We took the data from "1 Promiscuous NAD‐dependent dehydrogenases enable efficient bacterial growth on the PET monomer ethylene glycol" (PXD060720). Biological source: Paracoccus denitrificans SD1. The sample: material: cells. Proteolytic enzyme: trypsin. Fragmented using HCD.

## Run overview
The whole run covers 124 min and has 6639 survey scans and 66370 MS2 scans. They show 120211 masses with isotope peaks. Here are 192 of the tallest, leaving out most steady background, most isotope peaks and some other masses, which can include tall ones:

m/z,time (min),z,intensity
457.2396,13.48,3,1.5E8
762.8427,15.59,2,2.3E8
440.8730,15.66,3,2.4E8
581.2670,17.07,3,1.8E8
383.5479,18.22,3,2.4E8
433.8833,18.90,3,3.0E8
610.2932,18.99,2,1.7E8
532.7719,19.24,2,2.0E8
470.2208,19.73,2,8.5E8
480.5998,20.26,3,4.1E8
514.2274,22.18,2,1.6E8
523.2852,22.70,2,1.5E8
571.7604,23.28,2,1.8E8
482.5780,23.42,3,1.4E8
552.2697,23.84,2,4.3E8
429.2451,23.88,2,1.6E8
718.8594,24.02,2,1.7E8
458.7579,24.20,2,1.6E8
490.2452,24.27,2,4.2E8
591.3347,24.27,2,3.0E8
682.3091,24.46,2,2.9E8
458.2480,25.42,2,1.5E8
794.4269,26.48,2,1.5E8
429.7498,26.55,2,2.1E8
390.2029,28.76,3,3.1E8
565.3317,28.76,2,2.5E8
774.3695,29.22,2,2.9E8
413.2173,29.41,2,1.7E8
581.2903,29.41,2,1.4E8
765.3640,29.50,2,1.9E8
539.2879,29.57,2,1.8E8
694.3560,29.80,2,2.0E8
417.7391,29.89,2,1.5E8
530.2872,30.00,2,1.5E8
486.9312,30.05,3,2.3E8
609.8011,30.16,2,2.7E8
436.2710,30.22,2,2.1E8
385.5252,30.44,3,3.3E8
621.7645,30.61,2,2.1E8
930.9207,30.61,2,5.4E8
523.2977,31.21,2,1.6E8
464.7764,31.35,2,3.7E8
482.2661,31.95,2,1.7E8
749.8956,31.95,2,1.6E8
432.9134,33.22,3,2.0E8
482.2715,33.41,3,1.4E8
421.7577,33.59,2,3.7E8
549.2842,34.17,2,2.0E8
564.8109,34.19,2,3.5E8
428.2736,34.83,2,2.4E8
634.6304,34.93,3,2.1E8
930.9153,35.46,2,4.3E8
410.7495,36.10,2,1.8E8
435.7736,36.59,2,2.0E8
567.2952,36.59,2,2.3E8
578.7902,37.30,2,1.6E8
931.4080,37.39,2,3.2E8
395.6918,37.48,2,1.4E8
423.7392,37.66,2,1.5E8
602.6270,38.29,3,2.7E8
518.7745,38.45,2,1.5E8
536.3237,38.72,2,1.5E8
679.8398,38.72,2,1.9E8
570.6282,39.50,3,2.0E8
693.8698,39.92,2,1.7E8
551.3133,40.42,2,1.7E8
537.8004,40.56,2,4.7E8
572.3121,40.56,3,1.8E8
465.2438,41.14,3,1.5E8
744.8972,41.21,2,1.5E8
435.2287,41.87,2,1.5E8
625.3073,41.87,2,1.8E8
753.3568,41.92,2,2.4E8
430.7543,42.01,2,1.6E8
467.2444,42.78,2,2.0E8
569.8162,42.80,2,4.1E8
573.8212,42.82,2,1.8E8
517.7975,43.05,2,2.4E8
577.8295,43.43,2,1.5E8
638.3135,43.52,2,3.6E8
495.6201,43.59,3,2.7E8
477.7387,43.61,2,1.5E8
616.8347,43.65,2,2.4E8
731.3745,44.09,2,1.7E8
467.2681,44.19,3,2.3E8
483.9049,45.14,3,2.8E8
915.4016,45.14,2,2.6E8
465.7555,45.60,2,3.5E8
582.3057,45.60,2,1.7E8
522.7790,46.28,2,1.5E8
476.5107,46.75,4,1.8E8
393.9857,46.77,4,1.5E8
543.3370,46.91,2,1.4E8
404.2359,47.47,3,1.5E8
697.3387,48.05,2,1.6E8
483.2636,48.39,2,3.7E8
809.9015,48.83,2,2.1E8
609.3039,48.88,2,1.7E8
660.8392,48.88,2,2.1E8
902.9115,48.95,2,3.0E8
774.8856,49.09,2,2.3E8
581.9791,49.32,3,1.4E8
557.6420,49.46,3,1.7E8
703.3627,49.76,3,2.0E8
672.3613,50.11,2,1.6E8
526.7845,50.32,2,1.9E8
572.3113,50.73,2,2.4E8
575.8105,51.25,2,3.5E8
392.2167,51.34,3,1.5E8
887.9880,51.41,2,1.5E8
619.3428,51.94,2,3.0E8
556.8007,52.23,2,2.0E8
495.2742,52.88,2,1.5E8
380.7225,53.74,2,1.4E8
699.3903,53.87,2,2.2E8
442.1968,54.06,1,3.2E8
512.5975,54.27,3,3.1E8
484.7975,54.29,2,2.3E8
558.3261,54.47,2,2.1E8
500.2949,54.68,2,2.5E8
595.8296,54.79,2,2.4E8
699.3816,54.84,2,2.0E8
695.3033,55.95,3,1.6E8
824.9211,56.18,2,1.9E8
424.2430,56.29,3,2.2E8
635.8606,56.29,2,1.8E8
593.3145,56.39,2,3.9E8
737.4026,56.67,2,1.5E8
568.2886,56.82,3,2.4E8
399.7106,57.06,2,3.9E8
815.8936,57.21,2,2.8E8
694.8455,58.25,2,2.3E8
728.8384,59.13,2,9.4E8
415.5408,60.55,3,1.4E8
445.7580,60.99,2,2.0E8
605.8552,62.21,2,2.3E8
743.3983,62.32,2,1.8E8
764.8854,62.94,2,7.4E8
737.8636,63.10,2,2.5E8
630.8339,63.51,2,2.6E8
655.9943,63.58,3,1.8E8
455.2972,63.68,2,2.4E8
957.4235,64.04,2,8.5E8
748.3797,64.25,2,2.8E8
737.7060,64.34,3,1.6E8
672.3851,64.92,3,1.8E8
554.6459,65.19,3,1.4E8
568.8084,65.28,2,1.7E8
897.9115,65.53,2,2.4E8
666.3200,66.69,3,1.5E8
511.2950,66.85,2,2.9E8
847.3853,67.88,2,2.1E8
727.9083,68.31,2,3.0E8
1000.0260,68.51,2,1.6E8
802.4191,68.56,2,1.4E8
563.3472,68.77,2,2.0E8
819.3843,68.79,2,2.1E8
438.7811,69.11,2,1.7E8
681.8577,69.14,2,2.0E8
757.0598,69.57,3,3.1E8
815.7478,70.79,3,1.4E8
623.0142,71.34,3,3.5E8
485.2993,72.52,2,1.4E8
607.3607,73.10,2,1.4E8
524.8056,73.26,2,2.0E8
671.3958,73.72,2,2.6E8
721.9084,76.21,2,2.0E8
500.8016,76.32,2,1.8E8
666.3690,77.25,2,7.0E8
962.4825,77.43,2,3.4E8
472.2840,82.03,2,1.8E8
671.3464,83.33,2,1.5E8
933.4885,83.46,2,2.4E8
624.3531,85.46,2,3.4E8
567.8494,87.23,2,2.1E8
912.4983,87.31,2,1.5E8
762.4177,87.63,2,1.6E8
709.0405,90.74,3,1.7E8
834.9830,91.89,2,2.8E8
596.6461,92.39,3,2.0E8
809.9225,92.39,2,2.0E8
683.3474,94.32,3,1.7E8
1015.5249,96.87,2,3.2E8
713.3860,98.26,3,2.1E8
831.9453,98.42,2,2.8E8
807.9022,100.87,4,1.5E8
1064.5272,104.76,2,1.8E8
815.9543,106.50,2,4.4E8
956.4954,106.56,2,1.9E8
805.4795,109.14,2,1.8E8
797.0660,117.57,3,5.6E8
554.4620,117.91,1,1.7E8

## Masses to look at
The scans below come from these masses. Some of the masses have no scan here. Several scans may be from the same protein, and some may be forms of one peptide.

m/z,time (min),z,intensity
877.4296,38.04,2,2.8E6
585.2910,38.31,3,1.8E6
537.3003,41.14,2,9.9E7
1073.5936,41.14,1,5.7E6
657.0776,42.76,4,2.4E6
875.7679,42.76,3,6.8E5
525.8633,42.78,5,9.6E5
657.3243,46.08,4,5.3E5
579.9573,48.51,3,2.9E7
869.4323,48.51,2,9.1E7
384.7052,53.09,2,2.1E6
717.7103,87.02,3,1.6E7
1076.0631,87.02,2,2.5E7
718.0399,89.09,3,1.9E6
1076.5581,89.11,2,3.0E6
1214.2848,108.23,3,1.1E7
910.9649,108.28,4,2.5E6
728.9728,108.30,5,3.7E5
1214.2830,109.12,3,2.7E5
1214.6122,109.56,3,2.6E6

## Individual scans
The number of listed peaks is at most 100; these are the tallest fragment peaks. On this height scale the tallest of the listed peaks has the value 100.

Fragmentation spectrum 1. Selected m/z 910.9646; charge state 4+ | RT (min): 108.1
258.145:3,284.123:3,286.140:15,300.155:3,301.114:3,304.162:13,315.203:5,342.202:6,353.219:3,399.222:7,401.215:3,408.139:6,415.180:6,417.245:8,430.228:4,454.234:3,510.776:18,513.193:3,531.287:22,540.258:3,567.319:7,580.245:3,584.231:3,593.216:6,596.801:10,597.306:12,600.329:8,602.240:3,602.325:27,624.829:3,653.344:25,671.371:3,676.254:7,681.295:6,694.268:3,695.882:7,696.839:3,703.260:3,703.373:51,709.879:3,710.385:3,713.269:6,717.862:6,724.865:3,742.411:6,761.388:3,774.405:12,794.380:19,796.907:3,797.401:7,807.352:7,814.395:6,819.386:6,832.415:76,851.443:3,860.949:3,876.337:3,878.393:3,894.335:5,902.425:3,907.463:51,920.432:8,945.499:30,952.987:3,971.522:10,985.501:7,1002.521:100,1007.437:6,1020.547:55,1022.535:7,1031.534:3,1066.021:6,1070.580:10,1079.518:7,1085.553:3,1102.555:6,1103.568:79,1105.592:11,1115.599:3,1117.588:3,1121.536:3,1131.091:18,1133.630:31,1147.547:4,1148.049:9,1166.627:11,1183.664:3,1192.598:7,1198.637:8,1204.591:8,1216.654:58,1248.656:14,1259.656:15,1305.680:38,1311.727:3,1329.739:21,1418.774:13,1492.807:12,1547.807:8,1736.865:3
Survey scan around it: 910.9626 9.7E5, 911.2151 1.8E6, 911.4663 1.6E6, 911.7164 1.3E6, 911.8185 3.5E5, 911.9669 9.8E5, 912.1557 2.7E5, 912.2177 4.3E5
Sequence: GAEANHTLILIDGIEATGGADEYILTGLETANIER
Match confidence: very high, 99%
Source protein: TonB-dependent receptor (Pden_1368, A1B1S5)
Fragment matches: 304.162 = y2, 417.245 = y3, 531.287 = y4, 602.325 = y5, 703.373 = y6, 832.415 = y7, 945.499 = y8, 1002.521 = y9, 1103.568 = y10, 1216.654 = y11, 1329.739 = y12, 1492.807 = y13, 1736.865 = y15, 580.245 = b6, 681.295 = b7, 794.380 = b8, 907.463 = b9, 454.234 = b9 2+, 1020.547 = b10, 510.776 = b10 2+, 1133.630 = b11, 567.319 = b11 2+, 1248.656 = b12, 624.829 = b12 2+, 1305.680 = b13, 653.344 = b13 2+, 1418.774 = b14, 709.879 = b14 2+, 1547.807 = b15, 774.405 = b15 2+, 952.987 = b20 2+, 985.501 = y9-NH3, 1085.553 = y10-H2O, 1198.637 = y11-H2O, 1311.727 = y12-H2O, 851.443 = b17-H2O 2+, 1066.021 = b22-H2O 2+, 1147.547 = b23-H2O 2+, 1148.049 = b23-NH3 2+, 1204.591 = b24-NH3 2+, 286.140 = int(IDG), 300.155 = int(GIE), 301.114 = int(GGAD), 342.202 = int(LID), 399.222 = int(LIDG), 408.139 = int(DEY), 415.180 = int(DGIE), 710.385 = b14 2+ isotope

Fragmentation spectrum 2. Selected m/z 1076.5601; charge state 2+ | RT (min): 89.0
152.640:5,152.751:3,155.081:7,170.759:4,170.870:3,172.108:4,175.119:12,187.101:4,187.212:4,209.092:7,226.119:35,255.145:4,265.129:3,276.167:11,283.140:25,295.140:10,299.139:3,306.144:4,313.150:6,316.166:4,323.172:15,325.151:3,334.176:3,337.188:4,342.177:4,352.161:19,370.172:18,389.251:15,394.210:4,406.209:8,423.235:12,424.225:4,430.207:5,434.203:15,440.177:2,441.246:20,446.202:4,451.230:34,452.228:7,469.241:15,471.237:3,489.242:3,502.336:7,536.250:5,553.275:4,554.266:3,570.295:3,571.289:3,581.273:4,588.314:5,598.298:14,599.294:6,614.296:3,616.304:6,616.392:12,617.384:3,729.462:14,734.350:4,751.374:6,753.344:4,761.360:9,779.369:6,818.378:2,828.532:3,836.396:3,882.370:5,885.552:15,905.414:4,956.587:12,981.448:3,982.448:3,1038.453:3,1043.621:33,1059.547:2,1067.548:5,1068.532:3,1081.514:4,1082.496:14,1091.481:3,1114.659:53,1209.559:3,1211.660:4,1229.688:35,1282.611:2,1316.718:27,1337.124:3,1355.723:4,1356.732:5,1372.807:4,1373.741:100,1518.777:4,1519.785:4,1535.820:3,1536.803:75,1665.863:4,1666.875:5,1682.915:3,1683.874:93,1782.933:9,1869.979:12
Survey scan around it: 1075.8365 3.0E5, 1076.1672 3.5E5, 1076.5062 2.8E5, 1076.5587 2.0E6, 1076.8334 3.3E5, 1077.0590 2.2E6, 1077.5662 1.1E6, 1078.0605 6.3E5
Sequence: GPQSVFYGSN(deam)ASAGVINIITR
Match confidence: very high, 99%
Source protein: TonB-dependent receptor (Pden_1368, A1B1S5)
Fragment matches: 175.119 = y1, 276.167 = y2, 389.251 = y3, 502.336 = y4, 729.462 = y6, 828.532 = y7, 885.552 = y8, 956.587 = y9, 1043.621 = y10, 1114.659 = y11, 1229.688 = y12, 1316.718 = y13, 1373.741 = y14, 1536.803 = y15, 1683.874 = y16, 1782.933 = y17, 1869.979 = y18, 155.081 = b2, 283.140 = b3, 370.172 = b4, 469.241 = b5, 616.304 = b6, 779.369 = b7, 836.396 = b8, 1038.453 = b10, 1355.723 = y14-H2O, 1519.785 = y15-NH3, 1665.863 = y16-H2O, 265.129 = b3-H2O, 352.161 = b4-H2O, 451.230 = b5-H2O, 598.298 = b6-H2O, 761.360 = b7-H2O, 818.378 = b8-H2O, 905.414 = b9-H2O, 1091.481 = b11-H2O, 255.145 = a3, 342.177 = a4, 441.246 = a5, 588.314 = a6, 751.374 = a7, 1067.548 = prec-H2O 2+, 226.119 = int(PQ), 295.140 = int(PQS-H2O), 313.150 = int(PQS), 316.166 = int(SVF-H2O), 334.176 = int(SVF), 1356.732 = y14-H2O isotope, 1666.875 = y16-H2O isotope

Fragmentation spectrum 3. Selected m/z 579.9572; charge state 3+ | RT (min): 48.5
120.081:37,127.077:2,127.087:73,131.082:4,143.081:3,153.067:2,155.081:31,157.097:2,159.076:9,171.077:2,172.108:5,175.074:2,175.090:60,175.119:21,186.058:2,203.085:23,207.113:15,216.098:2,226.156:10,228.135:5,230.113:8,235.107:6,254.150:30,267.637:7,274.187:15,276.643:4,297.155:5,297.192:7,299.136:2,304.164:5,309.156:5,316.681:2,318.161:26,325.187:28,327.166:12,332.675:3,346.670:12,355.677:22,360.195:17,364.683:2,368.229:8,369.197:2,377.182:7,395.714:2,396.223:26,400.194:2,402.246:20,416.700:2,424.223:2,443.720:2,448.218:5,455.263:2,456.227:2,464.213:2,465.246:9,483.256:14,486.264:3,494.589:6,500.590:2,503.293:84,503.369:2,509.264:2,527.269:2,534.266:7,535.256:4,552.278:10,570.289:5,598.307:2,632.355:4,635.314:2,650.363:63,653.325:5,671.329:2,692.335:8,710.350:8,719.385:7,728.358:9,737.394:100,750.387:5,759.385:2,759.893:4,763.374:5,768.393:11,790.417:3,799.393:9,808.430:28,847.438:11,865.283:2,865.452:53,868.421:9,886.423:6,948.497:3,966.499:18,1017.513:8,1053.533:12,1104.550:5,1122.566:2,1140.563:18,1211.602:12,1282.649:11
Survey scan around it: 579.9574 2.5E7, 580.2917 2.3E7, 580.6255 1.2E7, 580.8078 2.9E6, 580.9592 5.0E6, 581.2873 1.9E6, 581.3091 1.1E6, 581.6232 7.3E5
Sequence: AMPGVAASSTGASFTQVR
Match confidence: very high, 99%
Source protein: TonB-dependent receptor (Pden_1368, A1B1S5)
Fragment matches: 175.119 = y1, 274.187 = y2, 402.246 = y3, 503.293 = y4, 650.363 = y5, 737.394 = y6, 369.197 = y6 2+, 808.430 = y7, 865.452 = y8, 966.499 = y9, 1053.533 = y10, 1140.563 = y11, 1211.602 = y12, 1282.649 = y13, 768.393 = y16 2+, 203.085 = b2, 456.227 = b5, 527.269 = b6, 598.307 = b7, 486.264 = y4-NH3, 632.355 = y5-H2O, 316.681 = y5-H2O 2+, 719.385 = y6-H2O, 360.195 = y6-H2O 2+, 790.417 = y7-H2O, 395.714 = y7-H2O 2+, 847.438 = y8-H2O, 424.223 = y8-H2O 2+, 948.497 = y9-H2O, 759.385 = y16-H2O 2+, 175.090 = a2, 127.087 = int(PG-CO), 131.082 = int(AS-CO), 143.081 = int(AA), 155.081 = int(PG), 157.097 = int(GV), 159.076 = int(AS), 207.113 = int(SF-CO), 216.098 = int(GAS), 228.135 = int(QV), 230.113 = int(TQ), 235.107 = int(SF), 254.150 = int(PGV), 325.187 = int(PGVA), 377.182 = int(FTQ), 396.223 = int(PGVAA), 464.213 = int(SFTQ), 483.256 = int(PGVAAS), 120.081 = F immonium

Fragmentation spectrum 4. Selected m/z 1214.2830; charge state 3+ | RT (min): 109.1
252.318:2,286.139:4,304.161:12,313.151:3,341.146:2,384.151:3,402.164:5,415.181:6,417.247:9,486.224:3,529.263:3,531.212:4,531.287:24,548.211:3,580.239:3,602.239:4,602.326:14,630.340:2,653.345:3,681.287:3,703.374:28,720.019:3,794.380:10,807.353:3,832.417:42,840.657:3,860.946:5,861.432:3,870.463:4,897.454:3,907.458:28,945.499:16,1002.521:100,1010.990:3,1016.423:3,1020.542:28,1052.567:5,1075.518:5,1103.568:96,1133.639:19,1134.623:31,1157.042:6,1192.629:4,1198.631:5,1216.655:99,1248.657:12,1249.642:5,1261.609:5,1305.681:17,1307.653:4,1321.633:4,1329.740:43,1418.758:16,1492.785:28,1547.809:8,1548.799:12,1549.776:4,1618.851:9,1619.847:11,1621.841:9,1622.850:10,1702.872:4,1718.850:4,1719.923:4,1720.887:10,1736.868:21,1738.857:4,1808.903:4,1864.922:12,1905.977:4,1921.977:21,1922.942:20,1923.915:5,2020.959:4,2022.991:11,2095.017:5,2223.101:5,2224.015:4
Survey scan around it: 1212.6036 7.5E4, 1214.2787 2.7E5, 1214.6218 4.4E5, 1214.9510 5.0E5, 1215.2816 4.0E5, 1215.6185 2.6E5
Same neutral mass as scan 1, in a different charge state. The peaks in common include that scan's y7, y8, y9, y10, y11, y12, y13 and y15.
Sequence: GAEANHTLILIDGIEATGGADEYILTGLETANIER
Match confidence: very high, 99%
Source protein: TonB-dependent receptor (Pden_1368, A1B1S5)
Fragment matches: 304.161 = y2, 417.247 = y3, 531.287 = y4, 602.326 = y5, 703.374 = y6, 832.417 = y7, 945.499 = y8, 1002.521 = y9, 1103.568 = y10, 1216.655 = y11, 1329.740 = y12, 1492.785 = y13, 1621.841 = y14, 1736.868 = y15, 1864.922 = y17, 1921.977 = y18, 2022.991 = y19, 2223.101 = y21, 580.239 = b6, 681.287 = b7, 341.146 = b7 2+, 794.380 = b8, 907.458 = b9, 1020.542 = b10, 1133.639 = b11, 1248.657 = b12, 1305.681 = b13, 653.345 = b13 2+, 1418.758 = b14, 1547.809 = b15, 1618.851 = b16, 1198.631 = y11-H2O, 1718.850 = y15-H2O, 1702.872 = b17-NH3, 286.139 = int(IDG), 415.181 = int(DGIE), 1619.847 = b16 isotope, 1622.850 = y14 isotope

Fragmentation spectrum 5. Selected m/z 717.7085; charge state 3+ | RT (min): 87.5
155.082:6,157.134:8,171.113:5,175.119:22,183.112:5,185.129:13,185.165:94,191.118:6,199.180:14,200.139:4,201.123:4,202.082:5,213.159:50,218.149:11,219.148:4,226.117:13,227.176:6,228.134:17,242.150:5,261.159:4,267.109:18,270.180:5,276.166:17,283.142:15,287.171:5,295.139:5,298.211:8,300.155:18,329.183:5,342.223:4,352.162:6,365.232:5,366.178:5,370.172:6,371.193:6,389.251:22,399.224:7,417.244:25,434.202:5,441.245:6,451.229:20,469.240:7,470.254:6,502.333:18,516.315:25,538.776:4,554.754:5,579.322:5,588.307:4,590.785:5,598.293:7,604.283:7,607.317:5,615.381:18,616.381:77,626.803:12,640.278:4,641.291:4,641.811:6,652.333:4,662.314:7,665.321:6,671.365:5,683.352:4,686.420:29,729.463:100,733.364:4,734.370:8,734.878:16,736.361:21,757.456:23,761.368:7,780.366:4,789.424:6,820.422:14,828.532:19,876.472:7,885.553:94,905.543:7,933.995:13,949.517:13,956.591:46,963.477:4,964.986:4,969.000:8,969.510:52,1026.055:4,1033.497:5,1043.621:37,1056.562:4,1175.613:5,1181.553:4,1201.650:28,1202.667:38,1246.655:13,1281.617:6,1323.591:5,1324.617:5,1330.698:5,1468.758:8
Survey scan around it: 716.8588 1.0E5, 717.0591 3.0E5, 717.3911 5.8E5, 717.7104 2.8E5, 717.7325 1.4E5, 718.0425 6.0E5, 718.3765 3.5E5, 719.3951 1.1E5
Relative to scan 2, the neutral mass is about 1.00 Da lighter. The peaks in common include scan 2's y2, y3, y4, y6, y7, y8, y9 and y10.
Sequence: GPQSVFYGSNASAGVINIITR
Match confidence: very high, 99%
Source protein: TonB-dependent receptor (Pden_1368, A1B1S5)
Fragment matches: 175.119 = y1, 276.166 = y2, 389.251 = y3, 502.333 = y4, 616.381 = y5, 729.463 = y6, 365.232 = y6 2+, 828.532 = y7, 885.553 = y8, 956.591 = y9, 1043.621 = y10, 155.082 = b2, 283.142 = b3, 370.172 = b4, 469.240 = b5, 1323.591 = b14, 352.162 = b4-H2O, 451.229 = b5-H2O, 598.293 = b6-H2O, 761.368 = b7-H2O, 441.245 = a5, 228.134 = int(AGV), 270.180 = int(GVI)

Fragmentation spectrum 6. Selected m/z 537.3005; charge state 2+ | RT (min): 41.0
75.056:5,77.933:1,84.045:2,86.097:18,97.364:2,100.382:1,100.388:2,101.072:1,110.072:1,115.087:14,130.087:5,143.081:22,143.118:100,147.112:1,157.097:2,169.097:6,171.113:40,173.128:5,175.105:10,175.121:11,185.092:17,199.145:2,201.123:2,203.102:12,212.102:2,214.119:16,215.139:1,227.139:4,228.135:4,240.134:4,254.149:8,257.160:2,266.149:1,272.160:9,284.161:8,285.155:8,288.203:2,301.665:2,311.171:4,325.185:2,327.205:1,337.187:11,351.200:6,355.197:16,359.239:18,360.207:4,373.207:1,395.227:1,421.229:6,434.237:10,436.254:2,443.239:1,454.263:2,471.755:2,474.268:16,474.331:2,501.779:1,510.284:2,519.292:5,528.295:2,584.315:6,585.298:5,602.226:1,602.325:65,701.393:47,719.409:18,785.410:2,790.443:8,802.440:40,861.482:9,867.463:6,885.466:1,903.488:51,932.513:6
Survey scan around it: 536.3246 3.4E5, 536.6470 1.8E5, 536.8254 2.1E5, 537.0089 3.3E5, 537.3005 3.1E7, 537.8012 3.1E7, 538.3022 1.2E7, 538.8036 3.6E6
Sequence: GITTVQDALR
Match confidence: very high, 99%
Source protein: TonB-dependent receptor (Pden_1368, A1B1S5)
Fragment matches: 175.121 = y1, 288.203 = y2, 359.239 = y3, 474.268 = y4, 602.325 = y5, 301.665 = y5 2+, 701.393 = y6, 351.200 = y6 2+, 802.440 = y7, 903.488 = y8, 171.113 = b2, 272.160 = b3, 373.207 = b4, 584.315 = y5-H2O, 585.298 = y5-NH3, 785.410 = y7-NH3, 443.239 = y8-H2O 2+, 254.149 = b3-H2O, 355.197 = b4-H2O, 454.263 = b5-H2O, 143.118 = a2, 528.295 = prec-H2O 2+, 173.128 = int(TV-CO), 185.092 = int(TT-H2O), 201.123 = int(TV), 203.102 = int(TT), 215.139 = int(IT), 228.135 = int(VQ), 84.045 = Q-NH3 immonium, 86.097 = L/I immonium, 101.072 = Q immonium
Probably mixed in: AAAAAPNLTFK, 2+, precursor 537.80. Ions: 143.081 = b2, 147.112 = y1, 214.119 = b3, 285.155 = b4, 395.227 = y3, 719.409 = y6, 790.443 = y7, 861.482 = y8, 932.513 = y9

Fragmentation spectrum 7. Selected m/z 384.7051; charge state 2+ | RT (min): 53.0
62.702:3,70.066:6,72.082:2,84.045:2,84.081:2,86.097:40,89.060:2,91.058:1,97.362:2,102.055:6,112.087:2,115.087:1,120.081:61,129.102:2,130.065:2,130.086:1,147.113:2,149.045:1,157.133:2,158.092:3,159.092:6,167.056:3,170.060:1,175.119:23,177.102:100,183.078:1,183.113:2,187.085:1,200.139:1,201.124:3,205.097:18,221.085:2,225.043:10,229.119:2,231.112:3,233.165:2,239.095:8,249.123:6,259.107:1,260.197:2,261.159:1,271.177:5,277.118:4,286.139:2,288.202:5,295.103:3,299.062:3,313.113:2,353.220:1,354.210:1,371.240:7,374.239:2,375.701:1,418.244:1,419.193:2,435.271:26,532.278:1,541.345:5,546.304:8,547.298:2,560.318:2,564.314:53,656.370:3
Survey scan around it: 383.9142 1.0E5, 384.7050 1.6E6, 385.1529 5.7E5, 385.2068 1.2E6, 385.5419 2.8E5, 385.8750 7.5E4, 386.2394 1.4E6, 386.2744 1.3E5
Sequence: unknown

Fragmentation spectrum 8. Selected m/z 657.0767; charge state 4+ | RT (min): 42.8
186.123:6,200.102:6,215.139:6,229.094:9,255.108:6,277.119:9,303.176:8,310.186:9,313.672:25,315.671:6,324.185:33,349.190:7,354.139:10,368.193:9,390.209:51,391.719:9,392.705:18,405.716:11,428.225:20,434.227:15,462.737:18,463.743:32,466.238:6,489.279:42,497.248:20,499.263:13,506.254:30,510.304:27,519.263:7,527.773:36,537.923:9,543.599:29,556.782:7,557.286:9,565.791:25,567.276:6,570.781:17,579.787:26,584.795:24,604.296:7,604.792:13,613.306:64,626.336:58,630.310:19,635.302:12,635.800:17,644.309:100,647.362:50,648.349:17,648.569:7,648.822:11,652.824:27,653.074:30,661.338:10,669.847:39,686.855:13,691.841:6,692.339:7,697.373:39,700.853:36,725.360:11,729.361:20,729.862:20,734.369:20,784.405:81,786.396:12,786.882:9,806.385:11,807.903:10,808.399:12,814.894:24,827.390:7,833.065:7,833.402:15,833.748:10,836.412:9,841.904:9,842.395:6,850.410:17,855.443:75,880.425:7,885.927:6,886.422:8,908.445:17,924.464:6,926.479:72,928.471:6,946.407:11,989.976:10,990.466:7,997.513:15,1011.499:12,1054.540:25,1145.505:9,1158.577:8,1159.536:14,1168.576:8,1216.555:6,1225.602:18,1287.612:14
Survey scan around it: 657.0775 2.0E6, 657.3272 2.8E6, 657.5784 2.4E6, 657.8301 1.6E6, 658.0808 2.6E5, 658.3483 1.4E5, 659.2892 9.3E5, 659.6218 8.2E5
Sequence: KGGPGLHYGGSFELGNGAAASAHVSQR
Match confidence: very high, 99%
Source protein: TonB-dependent receptor (Pden_1368, A1B1S5)
Fragment matches: 303.176 = y2, 390.209 = y3, 489.279 = y4, 626.336 = y5, 313.672 = y5 2+, 697.373 = y6, 349.190 = y6 2+, 784.405 = y7, 392.705 = y7 2+, 855.443 = y8, 428.225 = y8 2+, 926.479 = y9, 463.743 = y9 2+, 997.513 = y10, 499.263 = y10 2+, 1054.540 = y11, 527.773 = y11 2+, 1168.576 = y12, 584.795 = y12 2+, 1225.602 = y13, 613.306 = y13 2+, 669.847 = y14 2+, 734.369 = y15 2+, 807.903 = y16 2+, 908.445 = y19 2+, 989.976 = y20 2+, 833.065 = y26 3+, 186.123 = b2, 510.304 = b6, 647.362 = b7, 324.185 = b7 2+, 405.716 = b8 2+, 434.227 = b9 2+, 924.464 = b10, 462.737 = b10 2+, 1011.499 = b11, 506.254 = b11 2+, 1158.577 = b12, 579.787 = b12 2+, 1287.612 = b13, 644.309 = b13 2+, 700.853 = b14 2+, 729.361 = b15 2+, 814.894 = b17 2+, 543.599 = b17 3+, 850.410 = b18 2+, 567.276 = b18 3+, 885.927 = b19 2+, 519.263 = y11-NH3 2+, 604.296 = y13-H2O 2+, 604.792 = y13-NH3 2+, 661.338 = y14-NH3 2+, 725.360 = y15-H2O 2+, 315.671 = b7-NH3 2+, 497.248 = b11-H2O 2+, 570.781 = b12-H2O 2+, 635.302 = b13-H2O 2+, 635.800 = b13-NH3 2+, 691.841 = b14-H2O 2+, 692.339 = b14-NH3 2+, 806.385 = b17-NH3 2+, 841.904 = b18-NH3 2+, 652.824 = prec-NH3 4+, 200.102 = int(GAA), 229.094 = int(GNG), 277.119 = int(FE), 653.074 = prec-NH3 4+ isotope, 729.862 = b15 2+ isotope, 808.399 = y16 2+ isotope, 833.402 = y26 3+ isotope, 886.422 = b19 2+ isotope

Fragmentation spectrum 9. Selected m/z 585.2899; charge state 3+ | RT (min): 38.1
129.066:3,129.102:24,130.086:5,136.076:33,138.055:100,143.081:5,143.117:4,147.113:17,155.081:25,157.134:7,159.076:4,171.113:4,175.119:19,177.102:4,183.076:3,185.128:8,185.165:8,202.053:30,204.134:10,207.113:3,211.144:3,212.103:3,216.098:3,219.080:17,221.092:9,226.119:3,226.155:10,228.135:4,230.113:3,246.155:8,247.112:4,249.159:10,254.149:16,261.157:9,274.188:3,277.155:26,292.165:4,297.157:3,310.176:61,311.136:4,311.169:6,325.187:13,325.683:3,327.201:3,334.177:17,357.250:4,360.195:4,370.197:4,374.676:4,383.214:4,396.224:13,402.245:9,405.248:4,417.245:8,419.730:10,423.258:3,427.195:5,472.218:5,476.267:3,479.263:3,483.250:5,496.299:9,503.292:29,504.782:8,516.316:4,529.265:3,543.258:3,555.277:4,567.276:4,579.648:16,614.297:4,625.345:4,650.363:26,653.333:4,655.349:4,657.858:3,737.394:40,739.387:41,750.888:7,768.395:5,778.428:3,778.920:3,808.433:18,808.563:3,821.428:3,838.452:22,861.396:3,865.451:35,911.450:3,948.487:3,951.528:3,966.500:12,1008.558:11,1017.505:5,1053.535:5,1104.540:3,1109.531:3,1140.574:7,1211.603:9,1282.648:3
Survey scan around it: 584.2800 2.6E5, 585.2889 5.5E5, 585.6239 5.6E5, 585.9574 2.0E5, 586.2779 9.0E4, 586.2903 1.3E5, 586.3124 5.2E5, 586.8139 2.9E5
Compared with scan 3, the neutral mass is about 16.00 Da heavier. Recurring here: that scan's y7, y8, y9, y10, y11, y12, y13 and y16 2+. Moved by the same mass: scan 3's b2 to 219.080, b5 to 472.218, b6 to 543.258, b7 to 614.297.
Sequence: AM(ox)PGVAASSTGASFTQVR
Match confidence: very high, 99%
Source protein: TonB-dependent receptor (Pden_1368, A1B1S5)
Fragment matches: 175.119 = y1, 274.188 = y2, 402.245 = y3, 503.292 = y4, 650.363 = y5, 325.683 = y5 2+, 737.394 = y6, 808.433 = y7, 865.451 = y8, 966.500 = y9, 1053.535 = y10, 1140.574 = y11, 1211.603 = y12, 1282.648 = y13, 768.395 = y16 2+, 219.080 = b2, 472.218 = b5, 543.258 = b6, 614.297 = b7, 360.195 = y6-H2O 2+, 948.487 = y9-H2O, 155.081 = b2-CH4SO, 479.263 = b6-CH4SO, 212.103 = int(AAS-H2O), 216.098 = int(GAS), 228.135 = int(GVA), 230.113 = int(AAS), 254.149 = int(PGV), 325.187 = int(PGVA), 396.224 = int(PGVAA)

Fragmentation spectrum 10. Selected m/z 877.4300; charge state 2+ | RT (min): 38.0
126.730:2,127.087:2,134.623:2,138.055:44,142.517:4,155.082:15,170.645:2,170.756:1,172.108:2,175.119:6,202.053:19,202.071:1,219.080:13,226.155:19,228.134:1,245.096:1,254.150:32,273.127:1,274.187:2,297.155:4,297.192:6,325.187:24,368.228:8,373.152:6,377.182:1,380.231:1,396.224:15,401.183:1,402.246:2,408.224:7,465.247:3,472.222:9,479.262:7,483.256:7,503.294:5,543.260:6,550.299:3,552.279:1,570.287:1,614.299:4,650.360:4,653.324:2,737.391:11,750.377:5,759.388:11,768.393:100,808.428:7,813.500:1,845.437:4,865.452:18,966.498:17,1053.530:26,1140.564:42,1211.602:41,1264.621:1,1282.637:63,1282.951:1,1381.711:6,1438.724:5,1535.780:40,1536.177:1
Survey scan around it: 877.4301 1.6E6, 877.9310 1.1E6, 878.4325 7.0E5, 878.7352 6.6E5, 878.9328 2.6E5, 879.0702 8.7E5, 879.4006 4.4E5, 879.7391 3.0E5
The same neutral mass as scan 9, at another charge and at about the same time. The peaks in common include that scan's y7, y8, y9, y10, y11, y12, y13 and y16 2+.
Sequence: AM(ox)PGVAASSTGASFTQVR
Match confidence: very high, 99%
Source protein: TonB-dependent receptor (Pden_1368, A1B1S5)
Fragment matches: 175.119 = y1, 274.187 = y2, 402.246 = y3, 503.294 = y4, 650.360 = y5, 737.391 = y6, 808.428 = y7, 865.452 = y8, 966.498 = y9, 1053.530 = y10, 1140.564 = y11, 1211.602 = y12, 1282.637 = y13, 1381.711 = y14, 1438.724 = y15, 1535.780 = y16, 768.393 = y16 2+, 219.080 = b2, 373.152 = b4, 472.222 = b5, 543.260 = b6, 614.299 = b7, 1264.621 = y13-H2O, 759.388 = y16-H2O 2+, 155.082 = b2-CH4SO, 408.224 = b5-CH4SO, 479.262 = b6-CH4SO, 550.299 = b7-CH4SO, 228.134 = int(QV), 245.096 = int(M(ox)P), 254.150 = int(PGV), 325.187 = int(PGVA), 377.182 = int(FTQ), 396.224 = int(PGVAA), 401.183 = int(M(ox)PGV), 483.256 = int(PGVAAS)

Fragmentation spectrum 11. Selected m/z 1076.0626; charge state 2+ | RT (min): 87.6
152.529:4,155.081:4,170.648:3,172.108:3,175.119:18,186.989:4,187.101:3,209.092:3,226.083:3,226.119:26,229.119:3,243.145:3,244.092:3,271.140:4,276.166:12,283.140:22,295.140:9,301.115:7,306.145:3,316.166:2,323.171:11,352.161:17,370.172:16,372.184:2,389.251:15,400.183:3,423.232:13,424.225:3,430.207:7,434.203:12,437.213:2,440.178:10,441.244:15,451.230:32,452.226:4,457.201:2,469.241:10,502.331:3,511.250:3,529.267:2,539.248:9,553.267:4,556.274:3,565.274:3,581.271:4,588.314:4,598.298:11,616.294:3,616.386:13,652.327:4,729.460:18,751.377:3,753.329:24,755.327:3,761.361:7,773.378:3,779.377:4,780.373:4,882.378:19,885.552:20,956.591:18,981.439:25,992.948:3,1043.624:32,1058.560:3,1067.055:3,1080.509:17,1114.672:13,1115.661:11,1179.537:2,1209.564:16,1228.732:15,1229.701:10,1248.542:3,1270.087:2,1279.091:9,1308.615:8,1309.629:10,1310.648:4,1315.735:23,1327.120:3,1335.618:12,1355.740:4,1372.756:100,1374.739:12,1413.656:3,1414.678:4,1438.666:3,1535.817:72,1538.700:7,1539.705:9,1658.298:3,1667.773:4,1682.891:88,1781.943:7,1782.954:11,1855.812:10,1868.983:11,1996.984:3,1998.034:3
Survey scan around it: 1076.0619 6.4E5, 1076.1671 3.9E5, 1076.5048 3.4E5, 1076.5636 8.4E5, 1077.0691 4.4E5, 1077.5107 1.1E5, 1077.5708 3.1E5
The same neutral mass as scan 5, in a different charge state and at about the same time. Recurring here: that scan's y2, y3, y4, y5, y6, y8, y9 and y10.
Sequence: GPQSVFYGSNASAGVINIITR
Match confidence: very high, 99%
Source protein: TonB-dependent receptor (Pden_1368, A1B1S5)
Fragment matches: 175.119 = y1, 276.166 = y2, 389.251 = y3, 502.331 = y4, 616.386 = y5, 729.460 = y6, 885.552 = y8, 956.591 = y9, 1043.624 = y10, 1315.735 = y13, 1372.756 = y14, 1535.817 = y15, 1682.891 = y16, 1781.943 = y17, 1868.983 = y18, 155.081 = b2, 283.140 = b3, 370.172 = b4, 469.241 = b5, 779.377 = b7, 1355.740 = y14-NH3, 352.161 = b4-H2O, 451.230 = b5-H2O, 598.298 = b6-H2O, 761.361 = b7-H2O, 441.244 = a5, 751.377 = a7, 1067.055 = prec-H2O 2+, 226.119 = int(PQ), 1782.954 = y17 isotope

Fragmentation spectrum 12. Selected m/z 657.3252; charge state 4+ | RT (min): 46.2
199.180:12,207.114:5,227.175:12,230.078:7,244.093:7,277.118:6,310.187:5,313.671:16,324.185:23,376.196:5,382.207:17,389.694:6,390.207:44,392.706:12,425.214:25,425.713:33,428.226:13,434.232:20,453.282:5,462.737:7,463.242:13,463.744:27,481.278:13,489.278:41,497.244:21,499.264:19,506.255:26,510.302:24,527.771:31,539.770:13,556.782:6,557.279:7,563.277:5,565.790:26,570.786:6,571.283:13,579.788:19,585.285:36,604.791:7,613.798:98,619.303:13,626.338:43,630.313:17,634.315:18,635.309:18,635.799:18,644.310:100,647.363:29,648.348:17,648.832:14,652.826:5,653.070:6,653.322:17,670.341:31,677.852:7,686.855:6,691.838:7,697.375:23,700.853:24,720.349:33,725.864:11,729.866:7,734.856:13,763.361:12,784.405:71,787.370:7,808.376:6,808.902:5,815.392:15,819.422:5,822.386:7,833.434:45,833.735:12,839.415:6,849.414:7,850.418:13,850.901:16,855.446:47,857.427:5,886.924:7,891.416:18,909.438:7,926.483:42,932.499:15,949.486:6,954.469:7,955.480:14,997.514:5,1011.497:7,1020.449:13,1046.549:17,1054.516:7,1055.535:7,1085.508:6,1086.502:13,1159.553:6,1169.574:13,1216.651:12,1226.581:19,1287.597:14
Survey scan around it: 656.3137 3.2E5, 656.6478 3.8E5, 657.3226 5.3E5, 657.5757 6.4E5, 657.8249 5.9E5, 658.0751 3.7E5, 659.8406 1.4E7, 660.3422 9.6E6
Relative to scan 8, this peptide measures about 0.99 Da heavier. Shared peaks include that scan's y7 2+, y8, y8 2+, y9, y9 2+, y10, y10 2+ and y11 2+. Shifted by that mass, divided by the ion's charge: that scan's b17 2+ to 815.392, b18 2+ to 850.901, y12 to 1169.574, y12 2+ to 585.285, y13 to 1226.581.
Sequence: KGGPGLHYGGSFELGN(deam)GAAASAHVSQR
Match confidence: very high, 98%
Source protein: TonB-dependent receptor (Pden_1368, A1B1S5)
Fragment matches: 390.207 = y3, 489.278 = y4, 626.338 = y5, 313.671 = y5 2+, 697.375 = y6, 784.405 = y7, 392.706 = y7 2+, 855.446 = y8, 428.226 = y8 2+, 926.483 = y9, 463.744 = y9 2+, 997.514 = y10, 499.264 = y10 2+, 527.771 = y11 2+, 1169.574 = y12, 585.285 = y12 2+, 1226.581 = y13, 613.798 = y13 2+, 670.341 = y14 2+, 734.856 = y15 2+, 510.302 = b6, 647.363 = b7, 324.185 = b7 2+, 434.232 = b9 2+, 462.737 = b10 2+, 1011.497 = b11, 506.255 = b11 2+, 579.788 = b12 2+, 1287.597 = b13, 644.310 = b13 2+, 700.853 = b14 2+, 815.392 = b17 2+, 850.901 = b18 2+, 604.791 = y13-H2O 2+, 725.864 = y15-H2O 2+, 850.418 = b9-NH3, 425.713 = b9-NH3 2+, 497.244 = b11-H2O 2+, 570.786 = b12-H2O 2+, 571.283 = b12-NH3 2+, 635.309 = b13-H2O 2+, 635.799 = b13-NH3 2+, 691.838 = b14-H2O 2+, 720.349 = b15-H2O 2+, 652.826 = prec-H2O 4+, 653.070 = prec-NH3 4+, 230.078 = int(GN(deam)G), 244.093 = int(N(deam)GA), 277.118 = int(FE), 653.322 = prec-NH3 4+ isotope

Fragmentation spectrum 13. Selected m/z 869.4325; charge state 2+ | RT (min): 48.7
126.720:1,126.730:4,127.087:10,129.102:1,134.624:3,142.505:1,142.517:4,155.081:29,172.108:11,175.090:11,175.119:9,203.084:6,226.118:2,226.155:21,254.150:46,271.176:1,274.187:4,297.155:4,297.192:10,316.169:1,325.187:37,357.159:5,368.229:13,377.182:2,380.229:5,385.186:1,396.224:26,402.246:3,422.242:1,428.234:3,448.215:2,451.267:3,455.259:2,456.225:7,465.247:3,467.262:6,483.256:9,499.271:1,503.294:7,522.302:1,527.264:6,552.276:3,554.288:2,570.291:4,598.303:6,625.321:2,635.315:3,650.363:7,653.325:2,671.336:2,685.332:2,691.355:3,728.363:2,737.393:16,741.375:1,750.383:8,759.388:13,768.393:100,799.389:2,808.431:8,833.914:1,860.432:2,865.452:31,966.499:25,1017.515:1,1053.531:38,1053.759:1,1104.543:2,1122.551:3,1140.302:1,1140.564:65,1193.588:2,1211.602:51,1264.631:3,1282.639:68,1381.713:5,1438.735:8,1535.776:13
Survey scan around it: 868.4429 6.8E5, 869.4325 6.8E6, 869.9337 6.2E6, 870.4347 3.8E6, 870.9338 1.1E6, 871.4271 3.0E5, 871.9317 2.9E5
The same neutral mass as scan 3, at another charge and at about the same time. Recurring here: that scan's y7, y8, y9, y10, y11, y12, y13 and y16 2+.
Sequence: AMPGVAASSTGASFTQVR
Match confidence: very high, 99%
Source protein: TonB-dependent receptor (Pden_1368, A1B1S5)
Fragment matches: 175.119 = y1, 274.187 = y2, 402.246 = y3, 503.294 = y4, 650.363 = y5, 737.393 = y6, 808.431 = y7, 865.452 = y8, 966.499 = y9, 1053.531 = y10, 1140.564 = y11, 1211.602 = y12, 1282.639 = y13, 1381.713 = y14, 691.355 = y14 2+, 1438.735 = y15, 1535.776 = y16, 768.393 = y16 2+, 833.914 = y17 2+, 203.084 = b2, 357.159 = b4, 456.225 = b5, 527.264 = b6, 598.303 = b7, 685.332 = b8, 1122.551 = y11-H2O, 1193.588 = y12-H2O, 1264.631 = y13-H2O, 759.388 = y16-H2O 2+, 175.090 = a2, 428.234 = a5, 499.271 = a6, 860.432 = prec-H2O 2+, 127.087 = int(PG-CO), 155.081 = int(PG), 254.150 = int(PGV), 325.187 = int(PGVA), 377.182 = int(FTQ), 396.224 = int(PGVAA), 483.256 = int(PGVAAS)

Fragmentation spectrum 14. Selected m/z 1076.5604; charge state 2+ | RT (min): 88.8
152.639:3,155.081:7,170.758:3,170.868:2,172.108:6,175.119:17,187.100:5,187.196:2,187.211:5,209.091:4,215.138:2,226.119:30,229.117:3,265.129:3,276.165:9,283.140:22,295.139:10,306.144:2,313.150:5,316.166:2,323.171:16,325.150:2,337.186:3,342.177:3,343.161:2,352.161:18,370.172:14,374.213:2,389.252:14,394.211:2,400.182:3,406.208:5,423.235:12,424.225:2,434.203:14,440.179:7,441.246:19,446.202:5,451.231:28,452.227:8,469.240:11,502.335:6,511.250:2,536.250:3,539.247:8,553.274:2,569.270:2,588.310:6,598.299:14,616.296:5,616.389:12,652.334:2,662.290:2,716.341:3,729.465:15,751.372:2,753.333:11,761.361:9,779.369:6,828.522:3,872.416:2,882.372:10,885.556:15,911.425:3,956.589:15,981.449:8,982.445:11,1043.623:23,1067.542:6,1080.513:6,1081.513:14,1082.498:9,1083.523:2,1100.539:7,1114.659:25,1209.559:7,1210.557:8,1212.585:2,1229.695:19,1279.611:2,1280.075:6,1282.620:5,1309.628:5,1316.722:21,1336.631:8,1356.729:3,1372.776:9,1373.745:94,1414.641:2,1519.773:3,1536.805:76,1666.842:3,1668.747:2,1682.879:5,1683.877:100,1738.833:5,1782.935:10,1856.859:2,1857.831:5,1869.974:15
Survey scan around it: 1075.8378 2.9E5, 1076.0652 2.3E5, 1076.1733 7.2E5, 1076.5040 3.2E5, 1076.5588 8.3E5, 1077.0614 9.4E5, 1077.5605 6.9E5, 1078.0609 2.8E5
The same precursor as scan 2 and at about the same time. The peaks in common include that scan's y11, y12, y13, y14, y15, y16, y17 and y18.
Sequence: GPQSVFYGSN(deam)ASAGVINIITR
Match confidence: high, 90%
Source protein: TonB-dependent receptor (Pden_1368, A1B1S5)
Fragment matches: 175.119 = y1, 276.165 = y2, 389.252 = y3, 502.335 = y4, 616.389 = y5, 729.465 = y6, 828.522 = y7, 885.556 = y8, 956.589 = y9, 1043.623 = y10, 1114.659 = y11, 1229.695 = y12, 1316.722 = y13, 1373.745 = y14, 1536.805 = y15, 1683.877 = y16, 1782.935 = y17, 1869.974 = y18, 155.081 = b2, 283.140 = b3, 370.172 = b4, 469.240 = b5, 779.369 = b7, 1356.729 = y14-NH3, 1519.773 = y15-NH3, 1666.842 = y16-NH3, 265.129 = b3-H2O, 352.161 = b4-H2O, 451.231 = b5-H2O, 598.299 = b6-H2O, 761.361 = b7-H2O, 342.177 = a4, 441.246 = a5, 1067.542 = prec-H2O 2+, 215.138 = int(IT), 226.119 = int(PQ), 295.139 = int(PQS-H2O), 313.150 = int(PQS)

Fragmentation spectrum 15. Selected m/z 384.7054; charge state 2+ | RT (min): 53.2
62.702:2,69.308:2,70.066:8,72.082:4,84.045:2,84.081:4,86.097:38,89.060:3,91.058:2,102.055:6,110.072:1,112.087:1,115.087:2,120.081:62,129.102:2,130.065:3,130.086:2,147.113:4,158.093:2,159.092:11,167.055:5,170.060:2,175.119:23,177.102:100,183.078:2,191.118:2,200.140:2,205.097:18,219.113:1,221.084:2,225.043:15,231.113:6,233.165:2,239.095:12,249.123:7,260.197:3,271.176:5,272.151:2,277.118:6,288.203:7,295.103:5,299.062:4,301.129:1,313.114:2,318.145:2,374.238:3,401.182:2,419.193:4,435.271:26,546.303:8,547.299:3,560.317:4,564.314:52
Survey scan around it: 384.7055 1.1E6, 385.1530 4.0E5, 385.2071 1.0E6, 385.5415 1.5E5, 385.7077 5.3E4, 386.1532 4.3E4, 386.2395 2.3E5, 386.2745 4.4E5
Sequence: no peptide assigned

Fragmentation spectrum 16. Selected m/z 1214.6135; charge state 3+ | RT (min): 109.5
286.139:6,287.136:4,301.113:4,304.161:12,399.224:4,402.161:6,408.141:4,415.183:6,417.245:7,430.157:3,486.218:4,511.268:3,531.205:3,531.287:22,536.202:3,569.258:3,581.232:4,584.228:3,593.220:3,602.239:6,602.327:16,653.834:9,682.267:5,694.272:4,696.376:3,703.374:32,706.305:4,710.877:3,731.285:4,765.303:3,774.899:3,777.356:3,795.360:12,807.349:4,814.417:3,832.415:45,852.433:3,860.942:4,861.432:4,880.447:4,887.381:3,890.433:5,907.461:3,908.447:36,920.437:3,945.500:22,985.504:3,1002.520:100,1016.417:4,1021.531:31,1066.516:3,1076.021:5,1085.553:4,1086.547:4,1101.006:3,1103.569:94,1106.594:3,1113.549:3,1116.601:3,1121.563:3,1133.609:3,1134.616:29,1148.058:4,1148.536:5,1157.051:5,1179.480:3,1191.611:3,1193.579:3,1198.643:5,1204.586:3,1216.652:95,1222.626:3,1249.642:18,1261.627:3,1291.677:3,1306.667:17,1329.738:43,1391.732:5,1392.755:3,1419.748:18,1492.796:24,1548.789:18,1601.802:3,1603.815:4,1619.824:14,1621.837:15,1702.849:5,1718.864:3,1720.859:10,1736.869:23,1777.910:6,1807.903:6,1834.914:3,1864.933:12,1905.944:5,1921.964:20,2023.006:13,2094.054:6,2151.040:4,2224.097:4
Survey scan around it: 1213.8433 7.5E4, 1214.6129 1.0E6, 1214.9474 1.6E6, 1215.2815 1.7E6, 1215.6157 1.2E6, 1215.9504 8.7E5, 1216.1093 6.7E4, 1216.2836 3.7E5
Compared with scan 1, this peptide measures about 0.99 Da heavier. Shared peaks include that scan's y7, y8, y9, y10, y11, y12, y13 and y15. Moved by the same mass, divided by the ion's charge: scan 1's b6 to 581.232, b8 to 795.360, b9 to 908.447, b10 to 1021.531, b10 2+ to 511.268.
Sequence: GAEAN(deam)HTLILIDGIEATGGADEYILTGLETANIER
Match confidence: high, 90%
Source protein: TonB-dependent receptor (Pden_1368, A1B1S5)
Fragment matches: 304.161 = y2, 417.245 = y3, 531.287 = y4, 602.327 = y5, 703.374 = y6, 832.415 = y7, 945.500 = y8, 1002.520 = y9, 1103.569 = y10, 1216.652 = y11, 1329.738 = y12, 1492.796 = y13, 1621.837 = y14, 1736.869 = y15, 1807.903 = y16, 1864.933 = y17, 1921.964 = y18, 2023.006 = y19, 581.232 = b6, 795.360 = b8, 908.447 = b9, 1021.531 = b10, 511.268 = b10 2+, 1134.616 = b11, 1249.642 = b12, 1306.667 = b13, 653.834 = b13 2+, 1419.748 = b14, 1548.789 = b15, 774.899 = b15 2+, 1619.824 = b16, 860.942 = b17 2+, 1777.910 = b18, 1834.914 = b19, 1905.944 = b20, 1157.051 = b23 2+, 287.136 = y2-NH3, 1085.553 = y10-H2O, 1086.547 = y10-NH3, 1198.643 = y11-H2O, 1718.864 = y15-H2O, 777.356 = b8-H2O, 890.433 = b9-H2O, 1116.601 = b11-H2O, 1702.849 = b17-H2O, 852.433 = b17-NH3 2+, 880.447 = b18-H2O 2+, 1066.516 = b22-H2O 2+, 1148.536 = b23-NH3 2+, 1204.586 = b24-H2O 2+, 1261.627 = b25-NH3 2+, 286.139 = int(IDG), 301.113 = int(GGAD), 399.224 = int(LIDG), 408.141 = int(DEY), 415.183 = int(DGIE)

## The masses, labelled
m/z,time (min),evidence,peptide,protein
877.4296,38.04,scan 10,AM(ox)PGVAASSTGASFTQVR,TonB-dependent receptor (A1B1S5)
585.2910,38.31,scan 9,AM(ox)PGVAASSTGASFTQVR,TonB-dependent receptor (A1B1S5)
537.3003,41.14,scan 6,GITTVQDALR,TonB-dependent receptor (A1B1S5)
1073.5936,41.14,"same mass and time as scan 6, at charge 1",GITTVQDALR,TonB-dependent receptor (A1B1S5)
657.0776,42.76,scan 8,KGGPGLHYGGSFELGNGAAASAHVSQR,TonB-dependent receptor (A1B1S5)
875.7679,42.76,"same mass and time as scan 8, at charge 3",KGGPGLHYGGSFELGNGAAASAHVSQR,TonB-dependent receptor (A1B1S5)
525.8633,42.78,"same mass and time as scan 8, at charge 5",KGGPGLHYGGSFELGNGAAASAHVSQR,TonB-dependent receptor (A1B1S5)
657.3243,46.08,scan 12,KGGPGLHYGGSFELGN(deam)GAAASAHVSQR,TonB-dependent receptor (A1B1S5)
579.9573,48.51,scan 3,AMPGVAASSTGASFTQVR,TonB-dependent receptor (A1B1S5)
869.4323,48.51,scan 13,AMPGVAASSTGASFTQVR,TonB-dependent receptor (A1B1S5)
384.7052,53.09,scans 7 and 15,unlabelled,-
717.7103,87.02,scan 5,GPQSVFYGSNASAGVINIITR,TonB-dependent receptor (A1B1S5)
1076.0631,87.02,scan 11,GPQSVFYGSNASAGVINIITR,TonB-dependent receptor (A1B1S5)
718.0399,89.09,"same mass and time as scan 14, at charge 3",GPQSVFYGSN(deam)ASAGVINIITR,TonB-dependent receptor (A1B1S5)
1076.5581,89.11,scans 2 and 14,GPQSVFYGSN(deam)ASAGVINIITR,TonB-dependent receptor (A1B1S5)
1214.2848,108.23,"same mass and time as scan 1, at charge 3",GAEANHTLILIDGIEATGGADEYILTGLETANIER,TonB-dependent receptor (A1B1S5)
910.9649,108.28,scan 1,GAEANHTLILIDGIEATGGADEYILTGLETANIER,TonB-dependent receptor (A1B1S5)
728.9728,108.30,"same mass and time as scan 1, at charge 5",GAEANHTLILIDGIEATGGADEYILTGLETANIER,TonB-dependent receptor (A1B1S5)
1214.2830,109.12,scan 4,GAEANHTLILIDGIEATGGADEYILTGLETANIER,TonB-dependent receptor (A1B1S5)
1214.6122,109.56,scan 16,GAEAN(deam)HTLILIDGIEATGGADEYILTGLETANIER,TonB-dependent receptor (A1B1S5)

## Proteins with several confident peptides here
- Scans 1, 2, 3, 4, 5, 6, 8, 9, 10, 11, 12, 13, 14 and 16: 5 peptides of TonB-dependent receptor (Pden_1368, A1B1S5). These scans cover residues 65-92, 95-129 and 135-182 of its 627 residues.